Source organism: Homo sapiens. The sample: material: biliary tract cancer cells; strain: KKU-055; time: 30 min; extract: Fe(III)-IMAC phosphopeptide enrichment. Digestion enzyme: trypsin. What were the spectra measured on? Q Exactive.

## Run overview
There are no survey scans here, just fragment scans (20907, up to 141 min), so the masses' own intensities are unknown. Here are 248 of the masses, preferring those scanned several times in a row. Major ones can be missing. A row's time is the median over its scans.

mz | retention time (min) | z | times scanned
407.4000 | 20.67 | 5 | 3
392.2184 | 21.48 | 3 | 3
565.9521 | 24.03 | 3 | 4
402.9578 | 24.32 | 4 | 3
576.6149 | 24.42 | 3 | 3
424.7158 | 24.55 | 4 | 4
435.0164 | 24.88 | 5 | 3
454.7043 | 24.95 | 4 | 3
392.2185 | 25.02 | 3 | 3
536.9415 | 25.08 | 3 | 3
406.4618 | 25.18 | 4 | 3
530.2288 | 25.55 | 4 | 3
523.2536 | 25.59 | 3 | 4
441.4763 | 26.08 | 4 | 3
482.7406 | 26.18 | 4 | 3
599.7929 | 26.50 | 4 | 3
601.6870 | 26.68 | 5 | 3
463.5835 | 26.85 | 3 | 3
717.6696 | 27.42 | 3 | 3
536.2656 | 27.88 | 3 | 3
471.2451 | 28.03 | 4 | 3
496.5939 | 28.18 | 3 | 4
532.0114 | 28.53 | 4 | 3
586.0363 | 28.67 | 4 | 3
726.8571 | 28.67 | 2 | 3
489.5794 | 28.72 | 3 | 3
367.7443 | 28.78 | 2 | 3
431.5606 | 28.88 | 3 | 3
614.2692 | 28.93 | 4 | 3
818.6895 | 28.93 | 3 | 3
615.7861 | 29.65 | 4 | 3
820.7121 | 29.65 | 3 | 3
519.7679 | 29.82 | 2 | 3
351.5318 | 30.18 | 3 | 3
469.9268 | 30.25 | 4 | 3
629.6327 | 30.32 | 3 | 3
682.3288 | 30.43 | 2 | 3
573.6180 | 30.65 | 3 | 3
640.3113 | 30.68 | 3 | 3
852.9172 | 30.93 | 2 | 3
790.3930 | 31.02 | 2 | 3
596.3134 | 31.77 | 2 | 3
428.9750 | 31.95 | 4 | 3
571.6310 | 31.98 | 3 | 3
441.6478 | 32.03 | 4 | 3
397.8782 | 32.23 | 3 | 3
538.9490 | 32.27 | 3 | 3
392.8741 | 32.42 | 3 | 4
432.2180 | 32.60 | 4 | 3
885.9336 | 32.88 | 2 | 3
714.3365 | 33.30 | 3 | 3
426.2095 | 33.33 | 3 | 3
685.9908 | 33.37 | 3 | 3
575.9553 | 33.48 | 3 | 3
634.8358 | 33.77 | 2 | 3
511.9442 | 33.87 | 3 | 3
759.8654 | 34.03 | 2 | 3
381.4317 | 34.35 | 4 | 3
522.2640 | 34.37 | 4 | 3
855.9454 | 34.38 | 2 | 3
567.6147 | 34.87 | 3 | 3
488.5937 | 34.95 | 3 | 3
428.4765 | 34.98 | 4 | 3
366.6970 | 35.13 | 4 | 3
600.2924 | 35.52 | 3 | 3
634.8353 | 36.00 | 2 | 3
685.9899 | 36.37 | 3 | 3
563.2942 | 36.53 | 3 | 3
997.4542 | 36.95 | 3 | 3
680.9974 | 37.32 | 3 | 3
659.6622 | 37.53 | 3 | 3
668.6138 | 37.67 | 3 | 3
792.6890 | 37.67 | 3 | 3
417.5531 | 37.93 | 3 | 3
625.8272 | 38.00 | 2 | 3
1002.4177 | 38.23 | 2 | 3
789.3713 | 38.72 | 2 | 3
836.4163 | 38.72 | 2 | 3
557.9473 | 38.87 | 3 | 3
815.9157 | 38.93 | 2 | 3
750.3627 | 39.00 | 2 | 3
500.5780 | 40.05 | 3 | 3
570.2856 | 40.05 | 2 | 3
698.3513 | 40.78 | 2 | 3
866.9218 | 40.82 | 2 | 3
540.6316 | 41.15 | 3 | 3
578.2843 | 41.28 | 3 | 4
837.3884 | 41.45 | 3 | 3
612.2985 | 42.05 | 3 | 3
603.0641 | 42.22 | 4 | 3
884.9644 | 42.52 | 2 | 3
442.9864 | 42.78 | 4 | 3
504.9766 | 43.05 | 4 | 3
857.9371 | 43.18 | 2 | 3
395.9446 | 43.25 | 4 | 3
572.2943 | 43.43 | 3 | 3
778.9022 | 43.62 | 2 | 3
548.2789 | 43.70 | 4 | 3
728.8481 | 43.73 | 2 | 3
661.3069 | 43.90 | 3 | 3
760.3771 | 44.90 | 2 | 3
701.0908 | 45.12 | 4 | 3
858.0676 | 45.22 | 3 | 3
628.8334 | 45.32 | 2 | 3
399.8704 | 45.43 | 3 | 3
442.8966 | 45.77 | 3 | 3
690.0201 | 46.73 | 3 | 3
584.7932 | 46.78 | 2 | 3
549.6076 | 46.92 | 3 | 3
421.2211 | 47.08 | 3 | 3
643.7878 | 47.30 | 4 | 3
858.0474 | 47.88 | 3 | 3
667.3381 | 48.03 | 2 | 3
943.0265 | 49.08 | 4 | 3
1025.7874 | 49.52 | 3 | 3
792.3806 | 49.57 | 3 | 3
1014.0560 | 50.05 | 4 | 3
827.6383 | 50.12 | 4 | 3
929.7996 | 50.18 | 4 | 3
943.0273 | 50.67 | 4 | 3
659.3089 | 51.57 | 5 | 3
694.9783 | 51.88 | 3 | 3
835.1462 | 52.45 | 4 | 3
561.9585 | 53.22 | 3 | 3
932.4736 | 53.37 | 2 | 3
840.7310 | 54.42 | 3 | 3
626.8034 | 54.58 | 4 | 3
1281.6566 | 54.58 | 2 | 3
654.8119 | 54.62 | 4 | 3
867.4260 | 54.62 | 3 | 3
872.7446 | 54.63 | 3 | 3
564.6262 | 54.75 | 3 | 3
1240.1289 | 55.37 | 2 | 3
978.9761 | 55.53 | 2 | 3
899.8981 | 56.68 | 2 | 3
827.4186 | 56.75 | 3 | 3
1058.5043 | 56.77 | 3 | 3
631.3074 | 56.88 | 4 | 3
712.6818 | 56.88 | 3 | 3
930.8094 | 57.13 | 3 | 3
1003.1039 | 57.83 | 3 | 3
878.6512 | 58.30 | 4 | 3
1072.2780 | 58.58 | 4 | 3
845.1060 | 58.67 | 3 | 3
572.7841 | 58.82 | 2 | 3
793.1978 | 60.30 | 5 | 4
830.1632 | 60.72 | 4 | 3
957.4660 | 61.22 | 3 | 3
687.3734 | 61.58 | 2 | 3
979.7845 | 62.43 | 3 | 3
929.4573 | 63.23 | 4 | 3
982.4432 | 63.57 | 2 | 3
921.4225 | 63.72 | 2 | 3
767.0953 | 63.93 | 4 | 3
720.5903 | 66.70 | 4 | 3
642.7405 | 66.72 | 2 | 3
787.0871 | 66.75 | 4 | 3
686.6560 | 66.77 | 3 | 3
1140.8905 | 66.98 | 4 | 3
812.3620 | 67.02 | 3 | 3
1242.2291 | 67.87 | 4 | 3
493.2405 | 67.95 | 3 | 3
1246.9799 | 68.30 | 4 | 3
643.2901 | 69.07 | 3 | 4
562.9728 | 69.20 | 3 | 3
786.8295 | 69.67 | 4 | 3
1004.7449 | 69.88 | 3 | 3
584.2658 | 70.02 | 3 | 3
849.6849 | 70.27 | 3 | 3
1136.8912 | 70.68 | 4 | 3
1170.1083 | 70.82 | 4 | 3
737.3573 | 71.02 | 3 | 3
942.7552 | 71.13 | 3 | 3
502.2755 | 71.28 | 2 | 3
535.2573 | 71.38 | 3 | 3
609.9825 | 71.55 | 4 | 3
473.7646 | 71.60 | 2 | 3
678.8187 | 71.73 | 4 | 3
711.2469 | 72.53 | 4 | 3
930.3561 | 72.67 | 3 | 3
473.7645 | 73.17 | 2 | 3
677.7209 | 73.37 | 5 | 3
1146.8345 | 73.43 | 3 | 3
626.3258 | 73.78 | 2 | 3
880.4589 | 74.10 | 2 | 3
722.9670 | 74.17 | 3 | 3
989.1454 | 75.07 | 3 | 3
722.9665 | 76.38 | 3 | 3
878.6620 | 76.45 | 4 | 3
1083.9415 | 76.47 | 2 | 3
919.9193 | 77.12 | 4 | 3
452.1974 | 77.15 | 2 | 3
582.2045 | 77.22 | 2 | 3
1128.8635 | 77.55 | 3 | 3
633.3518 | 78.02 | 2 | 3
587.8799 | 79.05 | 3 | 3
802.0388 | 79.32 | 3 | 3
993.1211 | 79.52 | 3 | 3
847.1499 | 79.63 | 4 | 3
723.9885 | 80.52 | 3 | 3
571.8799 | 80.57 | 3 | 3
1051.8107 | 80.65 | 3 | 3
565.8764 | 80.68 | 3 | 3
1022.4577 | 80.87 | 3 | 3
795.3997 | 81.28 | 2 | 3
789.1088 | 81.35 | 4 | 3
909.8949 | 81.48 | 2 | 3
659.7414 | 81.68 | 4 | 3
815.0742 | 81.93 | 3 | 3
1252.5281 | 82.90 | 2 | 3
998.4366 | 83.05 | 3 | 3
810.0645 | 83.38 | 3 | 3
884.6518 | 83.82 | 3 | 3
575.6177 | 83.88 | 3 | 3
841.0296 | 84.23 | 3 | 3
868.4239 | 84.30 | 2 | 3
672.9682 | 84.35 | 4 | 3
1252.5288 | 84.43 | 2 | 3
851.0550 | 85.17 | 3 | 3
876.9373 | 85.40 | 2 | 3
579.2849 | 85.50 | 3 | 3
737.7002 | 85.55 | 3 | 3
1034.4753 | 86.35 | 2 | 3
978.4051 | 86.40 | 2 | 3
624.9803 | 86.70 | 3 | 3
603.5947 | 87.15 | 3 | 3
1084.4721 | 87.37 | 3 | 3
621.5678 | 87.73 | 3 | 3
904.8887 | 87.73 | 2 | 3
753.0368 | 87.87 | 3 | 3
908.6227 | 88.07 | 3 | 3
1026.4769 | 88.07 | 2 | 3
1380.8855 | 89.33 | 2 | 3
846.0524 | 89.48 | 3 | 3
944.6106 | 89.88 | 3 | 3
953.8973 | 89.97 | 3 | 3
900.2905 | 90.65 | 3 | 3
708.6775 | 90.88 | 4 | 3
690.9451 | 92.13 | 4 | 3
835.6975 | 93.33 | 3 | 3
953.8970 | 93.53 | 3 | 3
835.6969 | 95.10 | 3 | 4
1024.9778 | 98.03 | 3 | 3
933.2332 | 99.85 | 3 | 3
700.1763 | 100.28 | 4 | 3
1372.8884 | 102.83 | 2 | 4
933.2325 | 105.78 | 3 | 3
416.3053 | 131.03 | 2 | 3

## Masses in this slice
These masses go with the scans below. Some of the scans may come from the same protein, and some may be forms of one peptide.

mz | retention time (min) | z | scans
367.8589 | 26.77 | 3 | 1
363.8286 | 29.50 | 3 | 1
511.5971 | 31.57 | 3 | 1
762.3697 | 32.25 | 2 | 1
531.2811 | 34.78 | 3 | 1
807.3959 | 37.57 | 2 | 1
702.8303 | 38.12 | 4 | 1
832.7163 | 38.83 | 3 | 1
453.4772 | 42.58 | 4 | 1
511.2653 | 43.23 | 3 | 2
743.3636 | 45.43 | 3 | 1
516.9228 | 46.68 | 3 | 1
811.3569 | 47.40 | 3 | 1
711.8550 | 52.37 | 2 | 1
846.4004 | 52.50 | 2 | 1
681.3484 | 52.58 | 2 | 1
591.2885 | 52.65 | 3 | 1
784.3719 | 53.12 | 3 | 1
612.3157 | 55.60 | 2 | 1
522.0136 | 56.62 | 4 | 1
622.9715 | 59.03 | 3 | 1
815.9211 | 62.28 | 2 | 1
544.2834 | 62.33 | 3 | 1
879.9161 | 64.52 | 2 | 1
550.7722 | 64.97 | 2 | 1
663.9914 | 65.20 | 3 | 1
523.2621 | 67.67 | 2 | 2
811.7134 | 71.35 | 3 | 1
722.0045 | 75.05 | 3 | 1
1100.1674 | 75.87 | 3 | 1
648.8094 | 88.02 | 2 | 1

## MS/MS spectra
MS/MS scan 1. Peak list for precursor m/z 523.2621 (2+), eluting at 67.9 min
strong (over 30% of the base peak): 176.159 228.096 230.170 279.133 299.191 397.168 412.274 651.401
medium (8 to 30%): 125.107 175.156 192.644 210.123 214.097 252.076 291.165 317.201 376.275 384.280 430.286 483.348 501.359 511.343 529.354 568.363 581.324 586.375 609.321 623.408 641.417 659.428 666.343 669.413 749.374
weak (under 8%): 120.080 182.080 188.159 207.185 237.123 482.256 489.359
Peak assignments: 182.080 [y(1)]; 230.170 [cleaved tag]; 279.133 [y(2)]; 397.168 [b(1)]; 412.274 [b(2)-H3PO4]; 482.256 [a(2)]; 511.343 [b(3)-H3PO4]; 568.363 [b(4)-H3PO4]; 581.324 [a(3)]; 609.321 [b(3)]; 666.343 [b(4)]; 669.413 [b(5)-H3PO4]; 749.374 [b(5)-H2O]
Putative peptide: [TMT6plex]-S[Phospho]LVGTPY, strong
Source protein: Serine/threonine-protein kinase PAK 6 (PAK6, Q9NQU5) (or a close relative)

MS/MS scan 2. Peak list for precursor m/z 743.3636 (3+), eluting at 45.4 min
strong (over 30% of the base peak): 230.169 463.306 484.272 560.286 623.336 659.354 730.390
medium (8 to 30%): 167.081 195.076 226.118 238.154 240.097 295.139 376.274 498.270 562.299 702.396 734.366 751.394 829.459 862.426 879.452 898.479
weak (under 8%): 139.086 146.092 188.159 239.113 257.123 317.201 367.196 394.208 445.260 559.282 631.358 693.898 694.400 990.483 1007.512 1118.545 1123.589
Peak assignments: 226.118 [internal PQ]; 230.169 [cleaved tag]; 257.123 [internal QQ]; 317.201 [b(1)]; 367.196 [y(4)-H2O 2+]; 376.274 [y(1)]; 445.260 [b(2)]; 463.306 [y(2)]; 559.282 [y(7)-H2O 2+]; 560.286 [b(3)]; 623.336 [y(3)]; 631.358 [a(4)]; 659.354 [b(4)]; 702.396 [a(5)]; 730.390 [b(5)]; 734.366 [y(4)-NH3]; 751.394 [y(4)]; 829.459 [b(6)]; 862.426 [y(5)-NH3]; 879.452 [y(5)]; 898.479 [b(7)-H3PO4]; 990.483 [y(6)-NH3]; 1007.512 [y(6)]; 1118.545 [y(7)-NH3]; 1123.589 [b(9)-H3PO4]
Putative peptide: [TMT6plex]-SQDVAVS[Phospho]PQQQQC[Carbamidomethyl]SK[TMT6plex], very strong
Source protein: Enhancer of mRNA-decapping protein 3 (EDC3, Q96F86)

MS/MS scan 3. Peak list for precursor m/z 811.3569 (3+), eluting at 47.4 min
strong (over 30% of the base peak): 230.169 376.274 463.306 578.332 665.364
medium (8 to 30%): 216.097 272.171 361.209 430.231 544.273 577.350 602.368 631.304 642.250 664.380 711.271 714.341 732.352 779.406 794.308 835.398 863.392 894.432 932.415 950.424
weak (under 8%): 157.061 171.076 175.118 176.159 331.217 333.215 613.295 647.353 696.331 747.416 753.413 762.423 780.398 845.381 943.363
Peak assignments: nothing assigned
Putative peptide: unidentified

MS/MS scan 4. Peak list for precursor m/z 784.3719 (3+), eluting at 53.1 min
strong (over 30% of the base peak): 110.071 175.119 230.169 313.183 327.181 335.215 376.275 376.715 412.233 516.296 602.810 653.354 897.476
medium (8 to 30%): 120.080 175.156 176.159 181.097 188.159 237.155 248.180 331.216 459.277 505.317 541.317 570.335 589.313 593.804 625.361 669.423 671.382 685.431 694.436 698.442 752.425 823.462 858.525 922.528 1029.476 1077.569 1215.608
Peak assignments: 110.071 [imm. H]; 175.119 [y(1)]; 230.169 [cleaved tag]; 327.181 [b(5) 2+]; 376.715 [b(6) 2+]; 412.233 [b(7) 2+]; 459.277 [b(3)]; 516.296 [b(4)]; 570.335 [y(5)]; 625.361 [a(5)]; 653.354 [b(5)]; 671.382 [y(6)]; 752.425 [b(6)]; 823.462 [b(7)]; 897.476 [y(8)]; 922.528 [b(8)]; 1077.569 [y(10)-H3PO4]
Putative peptide: [TMT6plex]-ASAGHVAVSS[Phospho]PT[Phospho]PETGPLQR, moderate / [TMT6plex]-ASAGHVAVS[Phospho]SPT[Phospho]PETGPLQR, very weak / [TMT6plex]-ASAGHVAVS[Phospho]S[Phospho]PTPETGPLQR, very weak
Source protein: Condensin-2 complex subunit D3 (NCAPD3, P42695)

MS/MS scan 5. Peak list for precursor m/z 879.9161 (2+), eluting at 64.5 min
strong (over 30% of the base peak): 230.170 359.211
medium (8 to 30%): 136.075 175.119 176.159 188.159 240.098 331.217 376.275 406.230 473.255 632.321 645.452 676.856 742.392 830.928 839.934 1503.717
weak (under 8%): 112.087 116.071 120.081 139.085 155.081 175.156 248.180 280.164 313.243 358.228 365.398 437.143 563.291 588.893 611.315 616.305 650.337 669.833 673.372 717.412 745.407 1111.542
Peak assignments: nothing assigned
Putative peptide: unidentified

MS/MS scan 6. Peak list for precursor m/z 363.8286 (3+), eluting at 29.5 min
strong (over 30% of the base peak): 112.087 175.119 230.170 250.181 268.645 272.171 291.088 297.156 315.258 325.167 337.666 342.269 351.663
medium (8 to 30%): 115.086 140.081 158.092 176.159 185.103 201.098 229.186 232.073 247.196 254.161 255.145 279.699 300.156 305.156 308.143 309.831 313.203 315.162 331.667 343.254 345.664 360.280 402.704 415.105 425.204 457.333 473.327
Peak assignments: nothing assigned
Putative peptide: no reliable match

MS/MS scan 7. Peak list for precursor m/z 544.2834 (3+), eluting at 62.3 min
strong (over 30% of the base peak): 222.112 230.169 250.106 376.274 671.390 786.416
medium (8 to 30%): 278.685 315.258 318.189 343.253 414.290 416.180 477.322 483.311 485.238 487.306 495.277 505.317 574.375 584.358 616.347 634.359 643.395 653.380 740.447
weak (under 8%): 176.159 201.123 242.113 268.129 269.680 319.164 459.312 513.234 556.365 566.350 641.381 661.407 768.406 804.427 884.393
Peak assignments: 230.169 [cleaved tag]; 315.258 [a(1)]; 343.253 [b(1)]; 376.274 [y(1)]; 414.290 [b(2)]; 483.311 [b(3)-H3PO4]; 487.306 [y(2)-H2O]; 505.317 [y(2)]; 584.358 [b(4)-H3PO4]; 616.347 [y(3)-H2O]; 634.359 [y(3)]; 671.390 [b(5)-H3PO4]; 786.416 [b(6)-H3PO4]; 884.393 [b(6)]
Putative peptide: [TMT6plex]-LAS[Phospho]TSDIEEK[TMT6plex], moderate / [TMT6plex]-LASTS[Phospho]DIEEK[TMT6plex], very weak / [TMT6plex]-LAST[Phospho]SDIEEK[TMT6plex], very weak
Source protein: Protein phosphatase 1 regulatory subunit 12A (PPP1R12A, O14974)

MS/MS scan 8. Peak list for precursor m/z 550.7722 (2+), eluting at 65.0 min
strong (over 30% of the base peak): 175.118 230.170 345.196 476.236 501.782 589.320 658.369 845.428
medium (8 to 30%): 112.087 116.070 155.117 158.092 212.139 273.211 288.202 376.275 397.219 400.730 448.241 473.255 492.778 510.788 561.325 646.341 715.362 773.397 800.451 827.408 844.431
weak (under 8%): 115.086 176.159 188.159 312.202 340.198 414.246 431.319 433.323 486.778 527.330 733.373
Peak assignments: 112.087 [imm. R-NH3]; 158.092 [y(1)-NH3]; 175.118 [y(1)]; 230.170 [cleaved tag]; 288.202 [y(2)]; 345.196 [b(1)]; 414.246 [y(4)-H3PO4]; 448.241 [a(2)]; 476.236 [b(2)]; 501.782 [p-H3PO4 2+]; 527.330 [y(5)-H3PO4]; 561.325 [a(3)]; 589.320 [b(3)]; 646.341 [b(4)]; 658.369 [y(6)-H3PO4]; 715.362 [b(5)-H3PO4]
Putative peptide: [TMT6plex]-DMLGS[Phospho]LR, very strong
Source protein: Cdc42 effector protein 4 (CDC42EP4, Q9H3Q1)

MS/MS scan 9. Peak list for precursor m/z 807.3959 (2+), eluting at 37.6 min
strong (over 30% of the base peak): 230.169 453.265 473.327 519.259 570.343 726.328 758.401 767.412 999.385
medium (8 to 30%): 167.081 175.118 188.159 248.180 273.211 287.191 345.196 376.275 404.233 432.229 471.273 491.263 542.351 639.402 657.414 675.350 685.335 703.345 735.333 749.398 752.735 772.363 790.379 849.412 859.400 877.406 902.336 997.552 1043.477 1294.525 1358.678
Peak assignments: 230.169 [cleaved tag]; 345.196 [b(1)]; 376.275 [y(1)]; 404.233 [a(2)]; 432.229 [b(2)]; 473.327 [y(2)]; 491.263 [a(3)]; 519.259 [b(3)]; 542.351 [y(3)-H3PO4]; 639.402 [y(4)-H3PO4]; 675.350 [a(5)]; 685.335 [b(5)-H2O]; 703.345 [b(5)]; 758.401 [p-H3PO4 2+]; 772.363 [b(6)-H2O]; 790.379 [b(6)]; 849.412 [a(7)]; 859.400 [b(7)-H2O]; 877.406 [b(7)]; 997.552 [y(8)-H3PO4]; 1043.477 [b(9)-H3PO4]
Putative peptide: [TMT6plex]-DSSPSSSPS[Phospho]PK[TMT6plex], strong
Source protein: Rab11 family-interacting protein 1 (RAB11FIP1, Q6WKZ4)

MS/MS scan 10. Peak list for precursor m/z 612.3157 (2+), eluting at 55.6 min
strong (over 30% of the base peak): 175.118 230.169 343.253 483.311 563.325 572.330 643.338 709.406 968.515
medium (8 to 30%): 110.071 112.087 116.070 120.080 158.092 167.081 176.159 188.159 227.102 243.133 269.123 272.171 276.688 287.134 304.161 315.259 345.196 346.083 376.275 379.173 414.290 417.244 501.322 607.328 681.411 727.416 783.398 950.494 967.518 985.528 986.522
Peak assignments: 112.087 [imm. R-NH3]; 158.092 [y(1)-NH3]; 175.118 [y(1)]; 227.102 [internal PE]; 230.169 [cleaved tag]; 243.133 [internal EL]; 287.134 [y(2)-NH3]; 304.161 [y(2)]; 315.259 [a(1)]; 343.253 [b(1)]; 414.290 [b(2)]; 417.244 [y(3)]; 483.311 [b(3)-H3PO4]; 563.325 [p-H3PO4 2+]; 643.338 [y(5)]; 709.406 [b(5)-H3PO4]; 783.398 [y(7)-H3PO4]
Putative peptide: [TMT6plex]-LAS[Phospho]PELER, very strong
Source protein: Transcription factor JunD (JUND, P17535) (or a close relative)

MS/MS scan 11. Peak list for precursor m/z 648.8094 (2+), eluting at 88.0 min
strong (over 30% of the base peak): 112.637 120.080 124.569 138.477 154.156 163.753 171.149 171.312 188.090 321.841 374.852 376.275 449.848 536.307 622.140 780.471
Peak assignments: 376.275 [y(1)]; 536.307 [y(2)]
Putative peptide: [Acetyl]-M[Oxidation]ENSQLC[Carbamidomethyl]K[TMT6plex], moderate
Source protein: Heterogeneous nuclear ribonucleoprotein A0 (HNRNPA0, Q13151), if the peptide is right

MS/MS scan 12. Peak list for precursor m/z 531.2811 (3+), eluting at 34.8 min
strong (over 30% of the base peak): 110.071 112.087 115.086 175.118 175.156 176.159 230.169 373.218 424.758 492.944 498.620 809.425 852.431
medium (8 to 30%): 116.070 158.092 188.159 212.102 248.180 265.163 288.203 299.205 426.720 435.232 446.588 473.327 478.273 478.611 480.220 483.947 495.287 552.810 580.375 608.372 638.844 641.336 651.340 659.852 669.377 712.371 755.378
Peak assignments: 112.087 [imm. R-NH3]; 158.092 [y(1)-NH3]; 175.118 [y(1)]; 230.169 [cleaved tag]; 265.163 [y(4) 2+]; 373.218 [y(3)]; 426.720 [y(7)-NH3 2+]; 435.232 [y(7) 2+]; 498.620 [p-H3PO4 3+]; 641.336 [y(5)-NH3]; 755.378 [y(6)-NH3]; 852.431 [y(7)-NH3]
Putative peptide: [TMT6plex]-S[Phospho]RGIPNERPTR, strong
Source protein: Enhancer of mRNA-decapping protein 3 (EDC3, Q96F86)

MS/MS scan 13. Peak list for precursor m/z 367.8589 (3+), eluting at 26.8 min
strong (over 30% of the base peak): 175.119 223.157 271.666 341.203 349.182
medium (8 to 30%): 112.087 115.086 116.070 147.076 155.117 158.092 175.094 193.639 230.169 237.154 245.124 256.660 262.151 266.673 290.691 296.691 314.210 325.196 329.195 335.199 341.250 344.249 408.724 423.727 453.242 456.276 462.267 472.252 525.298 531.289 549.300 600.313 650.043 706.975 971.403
Peak assignments: 112.087 [imm. R-NH3]; 158.092 [y(1)-NH3]; 175.094 [y(3) 2+]; 175.119 [y(1)]; 193.639 [b(1) 2+]; 230.169 [cleaved tag]; 237.154 [b(2) 2+]; 245.124 [y(2)-NH3]; 262.151 [y(2)]; 271.666 [b(3)-H3PO4 2+]; 335.199 [p-H3PO4 3+]; 349.182 [y(3)]; 456.276 [b(2)-NH3]; 462.267 [y(4)]; 531.289 [y(5)-H3PO4]
Putative peptide: [TMT6plex]-RSS[Phospho]LSSR, strong / [TMT6plex]-RS[Phospho]SLSSR, very weak
Source protein: Protein WWC2 (WWC2, Q6AWC2) (or a close relative)

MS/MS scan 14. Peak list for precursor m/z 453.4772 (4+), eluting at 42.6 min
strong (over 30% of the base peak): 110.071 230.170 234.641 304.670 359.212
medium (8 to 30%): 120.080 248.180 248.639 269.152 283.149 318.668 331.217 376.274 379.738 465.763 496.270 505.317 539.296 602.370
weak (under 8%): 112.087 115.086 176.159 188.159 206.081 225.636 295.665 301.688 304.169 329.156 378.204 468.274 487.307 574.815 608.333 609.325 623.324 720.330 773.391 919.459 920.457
Peak assignments: 110.071 [imm. H]; 112.087 [imm. R-NH3]; 120.080 [imm. F]; 230.170 [cleaved tag]; 248.639 [b(2) 2+]; 283.149 [b(3)-H3PO4 2+]; 301.688 [y(3) 2+]; 318.668 [b(4)-H3PO4 2+]; 329.156 [internal GDR]; 331.217 [a(1)]; 359.212 [b(1)]; 376.274 [y(1)]; 379.738 [y(4) 2+]; 465.763 [y(6) 2+]; 468.274 [a(2)]; 487.307 [y(2)-H2O]; 496.270 [b(2)]; 505.317 [y(2)]; 539.296 [y(7) 2+]; 574.815 [y(8) 2+]; 602.370 [y(3)]; 609.325 [y(9)-H3PO4 2+]
Putative peptide: [TMT6plex]-EHS[Phospho]AFGDRPEK[TMT6plex], very strong
Source protein: Protein transport protein Sec16A (SEC16A, O15027)

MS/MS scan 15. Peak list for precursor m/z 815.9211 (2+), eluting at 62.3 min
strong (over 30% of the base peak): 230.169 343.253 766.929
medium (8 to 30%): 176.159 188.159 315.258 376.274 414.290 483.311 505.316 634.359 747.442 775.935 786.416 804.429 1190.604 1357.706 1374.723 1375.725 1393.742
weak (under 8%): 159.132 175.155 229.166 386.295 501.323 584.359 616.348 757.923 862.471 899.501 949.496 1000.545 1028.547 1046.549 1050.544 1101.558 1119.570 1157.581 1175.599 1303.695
Peak assignments: 230.169 [cleaved tag]; 315.258 [a(1)]; 343.253 [b(1)]; 376.274 [y(1)]; 386.295 [a(2)]; 414.290 [b(2)]; 483.311 [b(3)-H3PO4]; 505.316 [y(2)]; 584.359 [b(4)-H3PO4]; 616.348 [y(3)-H2O]; 634.359 [y(3)]; 747.442 [y(4)]; 766.929 [p-H3PO4 2+]; 786.416 [b(6)-H3PO4]; 862.471 [y(5)]; 899.501 [b(7)-H3PO4]; 949.496 [y(6)]; 1028.547 [b(8)-H3PO4]; 1050.544 [y(7)]; 1119.570 [y(8)-H3PO4]; 1157.581 [b(9)-H3PO4]; 1190.604 [y(9)-H3PO4]
Putative peptide: [TMT6plex]-LAS[Phospho]TSDIEEK[TMT6plex], moderate / [TMT6plex]-LAST[Phospho]SDIEEK[TMT6plex], very weak
Source protein: Protein phosphatase 1 regulatory subunit 12A (PPP1R12A, O14974)

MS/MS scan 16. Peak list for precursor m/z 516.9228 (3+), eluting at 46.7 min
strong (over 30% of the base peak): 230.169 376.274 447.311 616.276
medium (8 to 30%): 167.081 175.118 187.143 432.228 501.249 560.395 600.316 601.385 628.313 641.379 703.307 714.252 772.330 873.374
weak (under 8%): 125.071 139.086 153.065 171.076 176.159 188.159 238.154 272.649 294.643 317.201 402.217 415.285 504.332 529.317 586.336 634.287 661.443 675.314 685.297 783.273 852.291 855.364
Peak assignments: 230.169 [cleaved tag]; 317.201 [b(1)]; 376.274 [y(1)]; 432.228 [b(2)]; 447.311 [y(2)]; 501.249 [b(3)-H3PO4]; 560.395 [y(3)]; 616.276 [b(4)-H3PO4]; 661.443 [y(4)]; 703.307 [b(5)-H3PO4]; 714.252 [b(4)]; 783.273 [b(5)-H2O]
Putative peptide: [TMT6plex]-SDS[Phospho]DSSTLAK[TMT6plex], strong
Source protein: Protein WWC2 (WWC2, Q6AWC2)

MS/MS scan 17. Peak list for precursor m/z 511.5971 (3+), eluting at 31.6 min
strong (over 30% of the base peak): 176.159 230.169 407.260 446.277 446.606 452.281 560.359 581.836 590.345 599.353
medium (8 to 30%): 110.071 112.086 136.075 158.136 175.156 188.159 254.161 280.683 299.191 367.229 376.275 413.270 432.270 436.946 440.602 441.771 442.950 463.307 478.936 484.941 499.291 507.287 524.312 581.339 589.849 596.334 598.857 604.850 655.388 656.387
Peak assignments: 112.086 [imm. R-NH3]; 230.169 [cleaved tag]; 280.683 [y(3) 2+]; 376.275 [y(1)]; 407.260 [y(5) 2+]; 441.771 [y(6)-H3PO4 2+]; 446.277 [y(2)-NH3]; 463.307 [y(2)]; 478.936 [p-H3PO4 3+]; 560.359 [y(3)]
Putative peptide: [TMT6plex]-S[Phospho]RS[Phospho]PRPSK[TMT6plex], very strong
Source protein: Pre-mRNA-splicing factor CWC25 homolog (CWC25, Q9NXE8)

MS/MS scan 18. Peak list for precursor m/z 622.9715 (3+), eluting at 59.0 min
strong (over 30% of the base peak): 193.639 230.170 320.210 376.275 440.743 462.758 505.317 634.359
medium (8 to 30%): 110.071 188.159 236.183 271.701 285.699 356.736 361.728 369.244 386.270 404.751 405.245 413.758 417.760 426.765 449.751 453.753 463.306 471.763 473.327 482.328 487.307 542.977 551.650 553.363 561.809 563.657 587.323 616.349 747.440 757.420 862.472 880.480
Peak assignments: 193.639 [b(1) 2+]; 230.170 [cleaved tag]; 285.699 [b(3) 2+]; 320.210 [b(4)-H3PO4 2+]; 376.275 [y(1)]; 386.270 [b(1)]; 482.328 [b(2)-NH3]; 487.307 [y(2)-H2O]; 505.317 [y(2)]; 553.363 [b(3)-NH3]; 616.349 [y(3)-H2O]; 634.359 [y(3)]; 747.440 [y(4)]; 862.472 [y(5)]
Putative peptide: [TMT6plex]-RLAS[Phospho]TS[Phospho]DIEEK[TMT6plex], moderate / [TMT6plex]-RLAS[Phospho]T[Phospho]SDIEEK[TMT6plex], very weak
Source protein: Protein phosphatase 1 regulatory subunit 12A (PPP1R12A, O14974)

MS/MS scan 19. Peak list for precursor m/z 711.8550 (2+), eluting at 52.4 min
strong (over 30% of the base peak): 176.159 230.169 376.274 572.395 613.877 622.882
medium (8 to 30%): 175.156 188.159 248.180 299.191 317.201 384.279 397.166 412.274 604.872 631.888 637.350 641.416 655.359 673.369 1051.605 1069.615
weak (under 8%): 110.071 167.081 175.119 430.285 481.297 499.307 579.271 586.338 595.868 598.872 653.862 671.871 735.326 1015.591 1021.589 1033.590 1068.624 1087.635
Peak assignments: 230.169 [cleaved tag]; 376.274 [y(1)]; 397.166 [b(1)]; 412.274 [b(2)-H3PO4]; 499.307 [b(3)-H3PO4]; 572.395 [y(3)]; 579.271 [b(3)-H2O]; 586.338 [b(4)-H3PO4]; 641.416 [y(4)-H3PO4]
Putative peptide: [TMT6plex]-S[Phospho]LSSS[Phospho]PVK[TMT6plex], weak / [TMT6plex]-SLS[Phospho]SS[Phospho]PVK[TMT6plex], very weak / [TMT6plex]-SLSS[Phospho]S[Phospho]PVK[TMT6plex], very weak
Source protein: Cdc42 effector protein 4 (CDC42EP4, Q9H3Q1)

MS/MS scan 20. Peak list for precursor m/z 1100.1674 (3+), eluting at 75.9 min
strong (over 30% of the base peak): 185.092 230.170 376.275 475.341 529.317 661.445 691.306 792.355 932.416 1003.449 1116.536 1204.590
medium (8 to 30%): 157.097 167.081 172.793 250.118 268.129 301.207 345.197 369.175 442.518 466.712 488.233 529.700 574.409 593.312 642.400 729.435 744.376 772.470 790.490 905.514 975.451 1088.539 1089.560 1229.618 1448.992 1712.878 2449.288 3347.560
Peak assignments: 157.097 [internal PS-CO]; 167.081 [internal PS-H2O]; 185.092 [internal PS]; 230.170 [cleaved tag]; 345.197 [b(1)]; 376.275 [y(1)]; 475.341 [y(2)]; 574.409 [y(3)]; 661.445 [y(4)]; 691.306 [b(5)]; 744.376 [y(12)-H3PO4 2+]; 772.470 [y(5)-H2O]; 790.490 [y(5)]; 792.355 [b(6)]; 905.514 [y(6)]; 932.416 [b(8)-H3PO4]; 1003.449 [b(9)-H3PO4]; 1089.560 [y(8)-H3PO4]; 1116.536 [b(10)-H3PO4]; 1204.590 [y(9)-H3PO4]; 1229.618 [b(11)-H3PO4]
Putative peptide: [TMT6plex]-DSGSDTAS[Phospho]AIIPSTTPSVDS[Phospho]DDESVVK[TMT6plex], very strong
Source protein: Rab11 family-interacting protein 1 (RAB11FIP1, Q6WKZ4)

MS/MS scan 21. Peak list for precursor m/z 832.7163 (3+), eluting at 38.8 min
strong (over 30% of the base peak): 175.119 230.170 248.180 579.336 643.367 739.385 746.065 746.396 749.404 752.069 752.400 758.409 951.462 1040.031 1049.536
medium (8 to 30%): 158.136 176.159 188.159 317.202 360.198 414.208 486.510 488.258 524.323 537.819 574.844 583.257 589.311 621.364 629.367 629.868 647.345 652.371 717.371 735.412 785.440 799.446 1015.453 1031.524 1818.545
Peak assignments: 175.119 [y(1)]; 230.170 [cleaved tag]; 317.202 [b(1)]; 360.198 [y(3)]; 488.258 [y(4)]; 537.819 [b(6) 2+]; 579.336 [b(7)-H3PO4 2+]; 589.311 [b(4)]; 643.367 [b(8)-H3PO4 2+]; 717.371 [b(5)]; 749.404 [b(10)-H3PO4 2+]; 1015.453 [y(9)-H3PO4]
Putative peptide: [TMT6plex]-SNTGQK[TMT6plex]T[Phospho]QPDVM[Oxidation]S[Phospho]QNAR, very strong
Source protein: Serine/threonine-protein kinase SMG1 (SMG1, Q96Q15)

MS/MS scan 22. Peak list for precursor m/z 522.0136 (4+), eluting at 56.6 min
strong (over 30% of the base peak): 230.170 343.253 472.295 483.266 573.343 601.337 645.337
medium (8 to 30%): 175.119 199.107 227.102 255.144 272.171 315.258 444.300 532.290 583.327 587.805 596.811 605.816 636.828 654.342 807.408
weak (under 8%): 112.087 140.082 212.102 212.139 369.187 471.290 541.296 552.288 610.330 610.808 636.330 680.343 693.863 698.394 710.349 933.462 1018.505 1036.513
Peak assignments: 112.087 [imm. R-NH3]; 175.119 [y(1)]; 199.107 [internal EP-CO]; 212.102 [internal PN]; 227.102 [internal EP]; 230.170 [cleaved tag]; 255.144 [y(2)-NH3]; 272.171 [y(2)]; 315.258 [a(1)]; 343.253 [b(1)]; 369.187 [y(3)-NH3]; 444.300 [a(2)]; 472.295 [b(2)]; 483.266 [y(4)]; 532.290 [y(9)-H3PO4 2+]; 552.288 [y(5)-H3PO4]; 573.343 [a(3)]; 583.327 [b(3)-H2O]; 596.811 [y(10)-H3PO4 2+]; 601.337 [b(3)]; 610.330 [internal PELNR]; 645.337 [y(11)-H3PO4 2+]; 680.343 [y(6)-H3PO4]; 693.863 [y(12)-H3PO4 2+]; 698.394 [b(4)]
Putative peptide: [TMT6plex]-LEEPPELNRQS[Phospho]PNPR, very strong
Source protein: Interferon regulatory factor 2-binding protein 2 (IRF2BP2, Q7Z5L9)

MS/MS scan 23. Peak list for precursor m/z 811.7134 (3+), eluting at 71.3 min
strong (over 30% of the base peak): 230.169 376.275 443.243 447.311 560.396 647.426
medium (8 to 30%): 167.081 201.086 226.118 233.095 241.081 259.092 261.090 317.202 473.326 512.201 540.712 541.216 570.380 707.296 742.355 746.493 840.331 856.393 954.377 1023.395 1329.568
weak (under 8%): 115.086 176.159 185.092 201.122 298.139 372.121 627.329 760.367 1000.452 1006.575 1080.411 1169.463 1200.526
Peak assignments: 167.081 [internal PS-H2O]; 185.092 [internal PS]; 201.086 [internal AE]; 201.122 [internal SL]; 230.169 [cleaved tag]; 233.095 [internal EM-CO]; 241.081 [internal EE-H2O]; 259.092 [internal EE]; 261.090 [internal EM]; 317.202 [b(1)]; 376.275 [y(1)]; 443.243 [b(3)-H3PO4]; 447.311 [y(2)]; 541.216 [b(3)]; 560.396 [y(3)]; 627.329 [b(5)-H3PO4]; 647.426 [y(4)]; 707.296 [b(5)-H2O]; 742.355 [b(6)-H3PO4]; 746.493 [y(5)]; 840.331 [b(6)]; 856.393 [b(7)-H3PO4]; 954.377 [b(7)]; 1000.452 [b(9)-H3PO4]; 1006.575 [y(7)]; 1023.395 [b(8)-H2O]; 1080.411 [b(9)-H2O]; 1169.463 [b(10)]; 1200.526 [b(11)-H3PO4]; 1329.568 [b(12)-H3PO4]
Putative peptide: [TMT6plex]-SGS[Phospho]PSDNSGAEEMEVSLAK[TMT6plex], very strong
Source protein: RAC-alpha serine/threonine-protein kinase (AKT1, P31749)

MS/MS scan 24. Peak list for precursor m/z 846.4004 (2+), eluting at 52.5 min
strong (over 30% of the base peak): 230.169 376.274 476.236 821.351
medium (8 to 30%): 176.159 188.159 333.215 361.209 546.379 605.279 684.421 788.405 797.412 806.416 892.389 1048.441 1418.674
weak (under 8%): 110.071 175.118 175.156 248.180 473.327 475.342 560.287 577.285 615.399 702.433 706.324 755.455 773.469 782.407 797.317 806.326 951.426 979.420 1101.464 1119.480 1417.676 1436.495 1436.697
Peak assignments: 230.169 [cleaved tag]; 333.215 [a(1)]; 361.209 [b(1)]; 376.274 [y(1)]; 475.342 [y(2)]; 476.236 [b(2)]; 546.379 [y(3)]; 577.285 [a(3)]; 605.279 [b(3)]; 615.399 [y(4)-H3PO4]; 702.433 [y(5)-H3PO4]; 706.324 [b(4)]; 773.469 [y(6)-H3PO4]; 797.412 [p-H3PO4 2+]; 821.351 [b(5)]; 892.389 [b(6)]; 951.426 [a(7)]; 979.420 [b(7)]; 1048.441 [b(8)-H3PO4]; 1119.480 [b(9)-H3PO4]
Putative peptide: [TMT6plex]-MDETDASS[Phospho]AVK[TMT6plex], very strong
Source protein: TAR DNA-binding protein 43 (TARDBP, Q13148)

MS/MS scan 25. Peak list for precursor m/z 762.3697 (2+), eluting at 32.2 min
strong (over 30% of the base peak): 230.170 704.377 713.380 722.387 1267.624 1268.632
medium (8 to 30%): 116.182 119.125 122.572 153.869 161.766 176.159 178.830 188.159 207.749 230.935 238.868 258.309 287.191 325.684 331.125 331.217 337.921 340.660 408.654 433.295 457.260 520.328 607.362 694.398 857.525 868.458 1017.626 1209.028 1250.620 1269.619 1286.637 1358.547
Peak assignments: 230.170 [cleaved tag]; 331.217 [b(1)]; 433.295 [y(2)]; 457.260 [b(3)-H3PO4]; 520.328 [y(3)]; 607.362 [y(4)]; 694.398 [y(5)]; 713.380 [p-H3PO4 2+]; 868.458 [y(7)]
Putative peptide: [TMT6plex]-TGS[Phospho]TSSSSSGK[TMT6plex], strong / [TMT6plex]-TGST[Phospho]SSSSSGK[TMT6plex], very weak
Source protein: Echinoderm microtubule-associated protein-like 1 (EML1, O00423)

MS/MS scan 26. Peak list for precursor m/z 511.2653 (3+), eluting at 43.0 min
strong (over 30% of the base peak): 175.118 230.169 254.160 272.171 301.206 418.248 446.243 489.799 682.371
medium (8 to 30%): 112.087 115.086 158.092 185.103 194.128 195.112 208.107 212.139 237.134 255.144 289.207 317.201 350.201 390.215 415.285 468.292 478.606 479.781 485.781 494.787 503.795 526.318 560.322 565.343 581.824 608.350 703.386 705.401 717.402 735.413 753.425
Peak assignments: 112.087 [imm. R-NH3]; 158.092 [y(1)-NH3]; 175.118 [y(1)]; 195.112 [internal PP]; 230.169 [cleaved tag]; 254.160 [y(2)-H2O]; 255.144 [y(2)-NH3]; 272.171 [y(2)]; 289.207 [a(1)]; 317.201 [b(1)]; 350.201 [b(4) 2+]; 390.215 [b(5)-NH3 2+]; 418.248 [a(2)]; 446.243 [b(2)]; 478.606 [p-H3PO4 3+]; 494.787 [b(7)-H2O 2+]; 503.795 [b(7) 2+]; 581.824 [b(9)-H3PO4 2+]; 682.371 [b(4)-NH3]; 735.413 [y(7)-H3PO4]
Putative peptide: [TMT6plex]-SEPRPPISS[Phospho]PR, strong
Source protein: Rab11 family-interacting protein 1 (RAB11FIP1, Q6WKZ4)

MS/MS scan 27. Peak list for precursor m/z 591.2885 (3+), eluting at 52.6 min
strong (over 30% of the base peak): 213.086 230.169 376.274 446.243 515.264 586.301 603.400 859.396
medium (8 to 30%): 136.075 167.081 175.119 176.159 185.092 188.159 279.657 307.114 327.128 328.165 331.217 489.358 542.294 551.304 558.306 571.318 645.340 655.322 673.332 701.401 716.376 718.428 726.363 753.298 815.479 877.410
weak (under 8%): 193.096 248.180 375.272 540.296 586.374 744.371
Peak assignments: 185.092 [internal DP-CO]; 213.086 [internal DP]; 230.169 [cleaved tag]; 327.128 [internal PDN]; 331.217 [b(1)]; 376.274 [y(1)]; 446.243 [b(2)]; 489.358 [y(2)]; 515.264 [b(3)-H3PO4]; 586.301 [b(4)-H3PO4]; 586.374 [y(3)-NH3]; 603.400 [y(3)]; 673.332 [b(5)-H3PO4]; 701.401 [y(4)-NH3]; 718.428 [y(4)]; 744.371 [b(6)-H3PO4]; 753.298 [b(5)-H2O]; 815.479 [y(5)]; 859.396 [b(7)-H3PO4]
Putative peptide: [TMT6plex]-TDS[Phospho]ASADPDNLK[TMT6plex], strong
Source protein: Serine/threonine-protein kinase SMG1 (SMG1, Q96Q15)

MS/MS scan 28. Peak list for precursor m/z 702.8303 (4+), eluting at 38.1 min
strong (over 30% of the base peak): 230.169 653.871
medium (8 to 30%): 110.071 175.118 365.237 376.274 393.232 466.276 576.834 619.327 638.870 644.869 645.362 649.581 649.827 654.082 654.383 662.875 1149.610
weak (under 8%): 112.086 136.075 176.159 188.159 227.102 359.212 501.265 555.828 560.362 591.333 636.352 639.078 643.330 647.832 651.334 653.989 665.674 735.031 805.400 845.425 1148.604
Peak assignments: 110.071 [imm. H]; 112.086 [imm. R-NH3]; 136.075 [imm. Y]; 175.118 [y(1)]; 230.169 [cleaved tag]; 365.237 [a(1)]; 393.232 [b(1)]; 466.276 [y(4)]; 501.265 [b(6) 2+]; 591.333 [a(3)]; 619.327 [b(3)]; 845.425 [b(5)]
Putative peptide: [TMT6plex]-YPEPERPSSRASHS[Phospho]S[Phospho]ERPPPR, very weak / [TMT6plex]-YPEPERPSS[Phospho]RASHSS[Phospho]ERPPPR, very weak / [TMT6plex]-YPEPERPSSRAS[Phospho]HSS[Phospho]ERPPPR, very weak / [TMT6plex]-YPEPERPSS[Phospho]RASHS[Phospho]SERPPPR, very weak
Source protein: Protein transport protein Sec16A (SEC16A, O15027), if the peptide is right

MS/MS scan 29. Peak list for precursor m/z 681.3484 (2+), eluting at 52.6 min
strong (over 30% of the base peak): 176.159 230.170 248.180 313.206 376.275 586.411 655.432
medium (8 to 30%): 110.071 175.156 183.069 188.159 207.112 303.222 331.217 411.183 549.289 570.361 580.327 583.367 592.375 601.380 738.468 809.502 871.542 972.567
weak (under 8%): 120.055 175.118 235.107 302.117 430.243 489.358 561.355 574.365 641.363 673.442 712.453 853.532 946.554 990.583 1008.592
Peak assignments: 230.170 [cleaved tag]; 376.275 [y(1)]; 411.183 [b(1)]; 489.358 [y(2)]; 586.411 [y(3)]; 655.432 [y(4)-H2O]; 673.442 [y(4)]; 853.532 [y(6)-H3PO4]
Putative peptide: [TMT6plex]-T[Phospho]PT[Phospho]SPIK[TMT6plex], weak / [TMT6plex]-T[Phospho]PTS[Phospho]PLK[TMT6plex], very weak / [TMT6plex]-T[Phospho]PT[Phospho]SPLK[TMT6plex], very weak
Source protein: Protein phosphatase 1 regulatory subunit 12A (PPP1R12A, O14974) (or a close relative)

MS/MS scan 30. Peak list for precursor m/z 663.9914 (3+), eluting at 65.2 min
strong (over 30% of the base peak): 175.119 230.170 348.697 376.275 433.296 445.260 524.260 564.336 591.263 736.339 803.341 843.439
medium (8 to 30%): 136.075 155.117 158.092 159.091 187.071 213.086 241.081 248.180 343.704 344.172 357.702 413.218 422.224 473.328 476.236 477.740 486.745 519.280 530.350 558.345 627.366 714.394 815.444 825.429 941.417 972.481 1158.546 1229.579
Peak assignments: 187.071 [internal EG]; 230.170 [cleaved tag]; 376.275 [y(1)]; 433.296 [y(2)]; 445.260 [b(2)]; 530.350 [a(3)]; 558.345 [b(3)]; 564.336 [y(3)]; 627.366 [b(4)-H3PO4]; 714.394 [b(5)-H3PO4]; 843.439 [b(6)-H3PO4]; 941.417 [b(6)]; 972.481 [b(7)-H3PO4]; 1158.546 [b(9)-H3PO4]; 1229.579 [b(10)-H3PO4]
Putative peptide: [TMT6plex]-SQLS[Phospho]SEEEGAVMGK[TMT6plex], moderate / [TMT6plex]-SQLSS[Phospho]EEEGAVMGK[TMT6plex], very weak
Source protein: Centrosomal protein of 162 kDa (CEP162, Q5TB80)

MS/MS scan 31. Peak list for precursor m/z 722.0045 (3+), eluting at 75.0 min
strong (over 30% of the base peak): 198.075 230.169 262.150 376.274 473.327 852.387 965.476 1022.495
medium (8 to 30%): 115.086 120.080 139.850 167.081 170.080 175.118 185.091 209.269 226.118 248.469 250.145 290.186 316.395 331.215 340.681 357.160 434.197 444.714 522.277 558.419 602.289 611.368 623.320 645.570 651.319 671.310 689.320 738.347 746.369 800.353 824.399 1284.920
Peak assignments: 175.118 [y(1)]; 230.169 [cleaved tag]; 262.150 [y(2)]; 434.197 [y(4)]; 522.277 [b(2)]; 602.289 [y(6)-H3PO4]; 623.320 [a(3)]; 651.319 [b(3)]; 689.320 [y(7)-H3PO4]; 738.347 [b(4)]; 824.399 [a(5)]; 852.387 [b(5)]; 965.476 [b(6)]; 1022.495 [b(7)]
Putative peptide: [TMT6plex]-YEESNLGLLESS[Phospho]VGDSR, moderate / [TMT6plex]-YEESNLGLLES[Phospho]SVGDSR, very weak
Source protein: Actin-histidine N-methyltransferase (SETD3, Q86TU7)

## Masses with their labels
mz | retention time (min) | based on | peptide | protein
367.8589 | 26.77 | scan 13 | [TMT6plex]-RSS[Phospho]LSSR (site uncertain) | WWC2 (or a close relative)
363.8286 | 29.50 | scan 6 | no label | -
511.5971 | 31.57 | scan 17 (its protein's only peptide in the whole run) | [TMT6plex]-S[Phospho]RS[Phospho]PRPSK[TMT6plex] | CWC25 (rests on one peptide)
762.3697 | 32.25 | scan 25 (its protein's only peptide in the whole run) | [TMT6plex]-TGS[Phospho]TSSSSSGK[TMT6plex] (site uncertain) | EML1 (rests on one peptide)
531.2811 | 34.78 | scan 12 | [TMT6plex]-S[Phospho]RGIPNERPTR | EDC3
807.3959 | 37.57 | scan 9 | [TMT6plex]-DSSPSSSPS[Phospho]PK[TMT6plex] | RAB11FIP1
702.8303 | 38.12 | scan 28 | [TMT6plex]-YPEPERPSSRASHS[Phospho]S[Phospho]ERPPPR (only a guess) | SEC16A, if the peptide is right
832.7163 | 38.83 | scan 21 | [TMT6plex]-SNTGQK[TMT6plex]T[Phospho]QPDVM[Oxidation]S[Phospho]QNAR | SMG1
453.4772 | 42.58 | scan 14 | [TMT6plex]-EHS[Phospho]AFGDRPEK[TMT6plex] | SEC16A
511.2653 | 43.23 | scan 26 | [TMT6plex]-SEPRPPISS[Phospho]PR | RAB11FIP1
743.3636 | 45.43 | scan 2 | [TMT6plex]-SQDVAVS[Phospho]PQQQQC[Carbamidomethyl]SK[TMT6plex] | EDC3
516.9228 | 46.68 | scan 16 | [TMT6plex]-SDS[Phospho]DSSTLAK[TMT6plex] | WWC2
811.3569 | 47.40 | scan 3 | no label | -
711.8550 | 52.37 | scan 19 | [TMT6plex]-S[Phospho]LSSS[Phospho]PVK[TMT6plex] (site uncertain) | CDC42EP4
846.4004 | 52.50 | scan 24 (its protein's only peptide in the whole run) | [TMT6plex]-MDETDASS[Phospho]AVK[TMT6plex] | TARDBP (rests on one peptide)
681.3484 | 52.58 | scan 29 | [TMT6plex]-T[Phospho]PT[Phospho]SPIK[TMT6plex] (site uncertain) | PPP1R12A (or a close relative)
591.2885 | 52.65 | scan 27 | [TMT6plex]-TDS[Phospho]ASADPDNLK[TMT6plex] | SMG1
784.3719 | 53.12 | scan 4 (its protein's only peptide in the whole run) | [TMT6plex]-ASAGHVAVSS[Phospho]PT[Phospho]PETGPLQR (site uncertain) | NCAPD3 (rests on one peptide)
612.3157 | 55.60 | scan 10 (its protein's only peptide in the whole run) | [TMT6plex]-LAS[Phospho]PELER | JUND (or a close relative) (rests on one peptide)
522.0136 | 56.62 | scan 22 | [TMT6plex]-LEEPPELNRQS[Phospho]PNPR | IRF2BP2
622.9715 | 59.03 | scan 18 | [TMT6plex]-RLAS[Phospho]TS[Phospho]DIEEK[TMT6plex] (site uncertain) | PPP1R12A
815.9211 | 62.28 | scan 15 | [TMT6plex]-LAS[Phospho]TSDIEEK[TMT6plex] (site uncertain) | PPP1R12A
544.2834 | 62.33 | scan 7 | [TMT6plex]-LAS[Phospho]TSDIEEK[TMT6plex] (site uncertain) | PPP1R12A
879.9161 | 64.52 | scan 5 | no label | -
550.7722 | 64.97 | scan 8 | [TMT6plex]-DMLGS[Phospho]LR | CDC42EP4
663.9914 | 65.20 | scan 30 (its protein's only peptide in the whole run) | [TMT6plex]-SQLS[Phospho]SEEEGAVMGK[TMT6plex] (site uncertain) | CEP162 (rests on one peptide)
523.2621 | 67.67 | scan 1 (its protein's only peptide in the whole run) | [TMT6plex]-S[Phospho]LVGTPY | PAK6 (or a close relative) (rests on one peptide)
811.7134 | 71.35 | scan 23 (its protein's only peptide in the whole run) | [TMT6plex]-SGS[Phospho]PSDNSGAEEMEVSLAK[TMT6plex] | AKT1 (rests on one peptide)
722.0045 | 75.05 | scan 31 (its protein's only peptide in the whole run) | [TMT6plex]-YEESNLGLLESS[Phospho]VGDSR (site uncertain) | SETD3 (rests on one peptide)
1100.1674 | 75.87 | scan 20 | [TMT6plex]-DSGSDTAS[Phospho]AIIPSTTPSVDS[Phospho]DDESVVK[TMT6plex] | RAB11FIP1
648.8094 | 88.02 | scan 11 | [Acetyl]-M[Oxidation]ENSQLC[Carbamidomethyl]K[TMT6plex] (uncertain) | HNRNPA0, if the peptide is right

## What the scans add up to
- Scans 2 and 12: 2 peptides of Enhancer of mRNA-decapping protein 3 (EDC3, Q96F86). These scans cover residues 125-139 and 233-243 of its 508 residues.
- Scans 7, 15, 18 and 29: 3 peptides of Protein phosphatase 1 regulatory subunit 12A (PPP1R12A, O14974). These scans cover residues 406-412 and 504-514 of its 1030 residues. 1 of the peptides could also come from a close relative.
- Scans 8 and 19: 2 peptides of Cdc42 effector protein 4 (CDC42EP4, Q9H3Q1). These scans cover residues 101-107 and 138-145 of its 356 residues.
- Scans 9, 20 and 26: 3 peptides of Rab11 family-interacting protein 1 (RAB11FIP1, Q6WKZ4). These scans cover residues 183-209, 337-347 and 521-531 of its 1283 residues.
- Scans 13 and 16: 2 peptides of Protein WWC2 (WWC2, Q6AWC2). These scans cover residues 983-989 and 1020-1029 of its 1192 residues. 1 of the peptides could also come from a close relative.
- Scans 21 and 27: 2 peptides of Serine/threonine-protein kinase SMG1 (SMG1, Q96Q15). These scans cover residues 32-43 and 3544-3560 of its 3661 residues.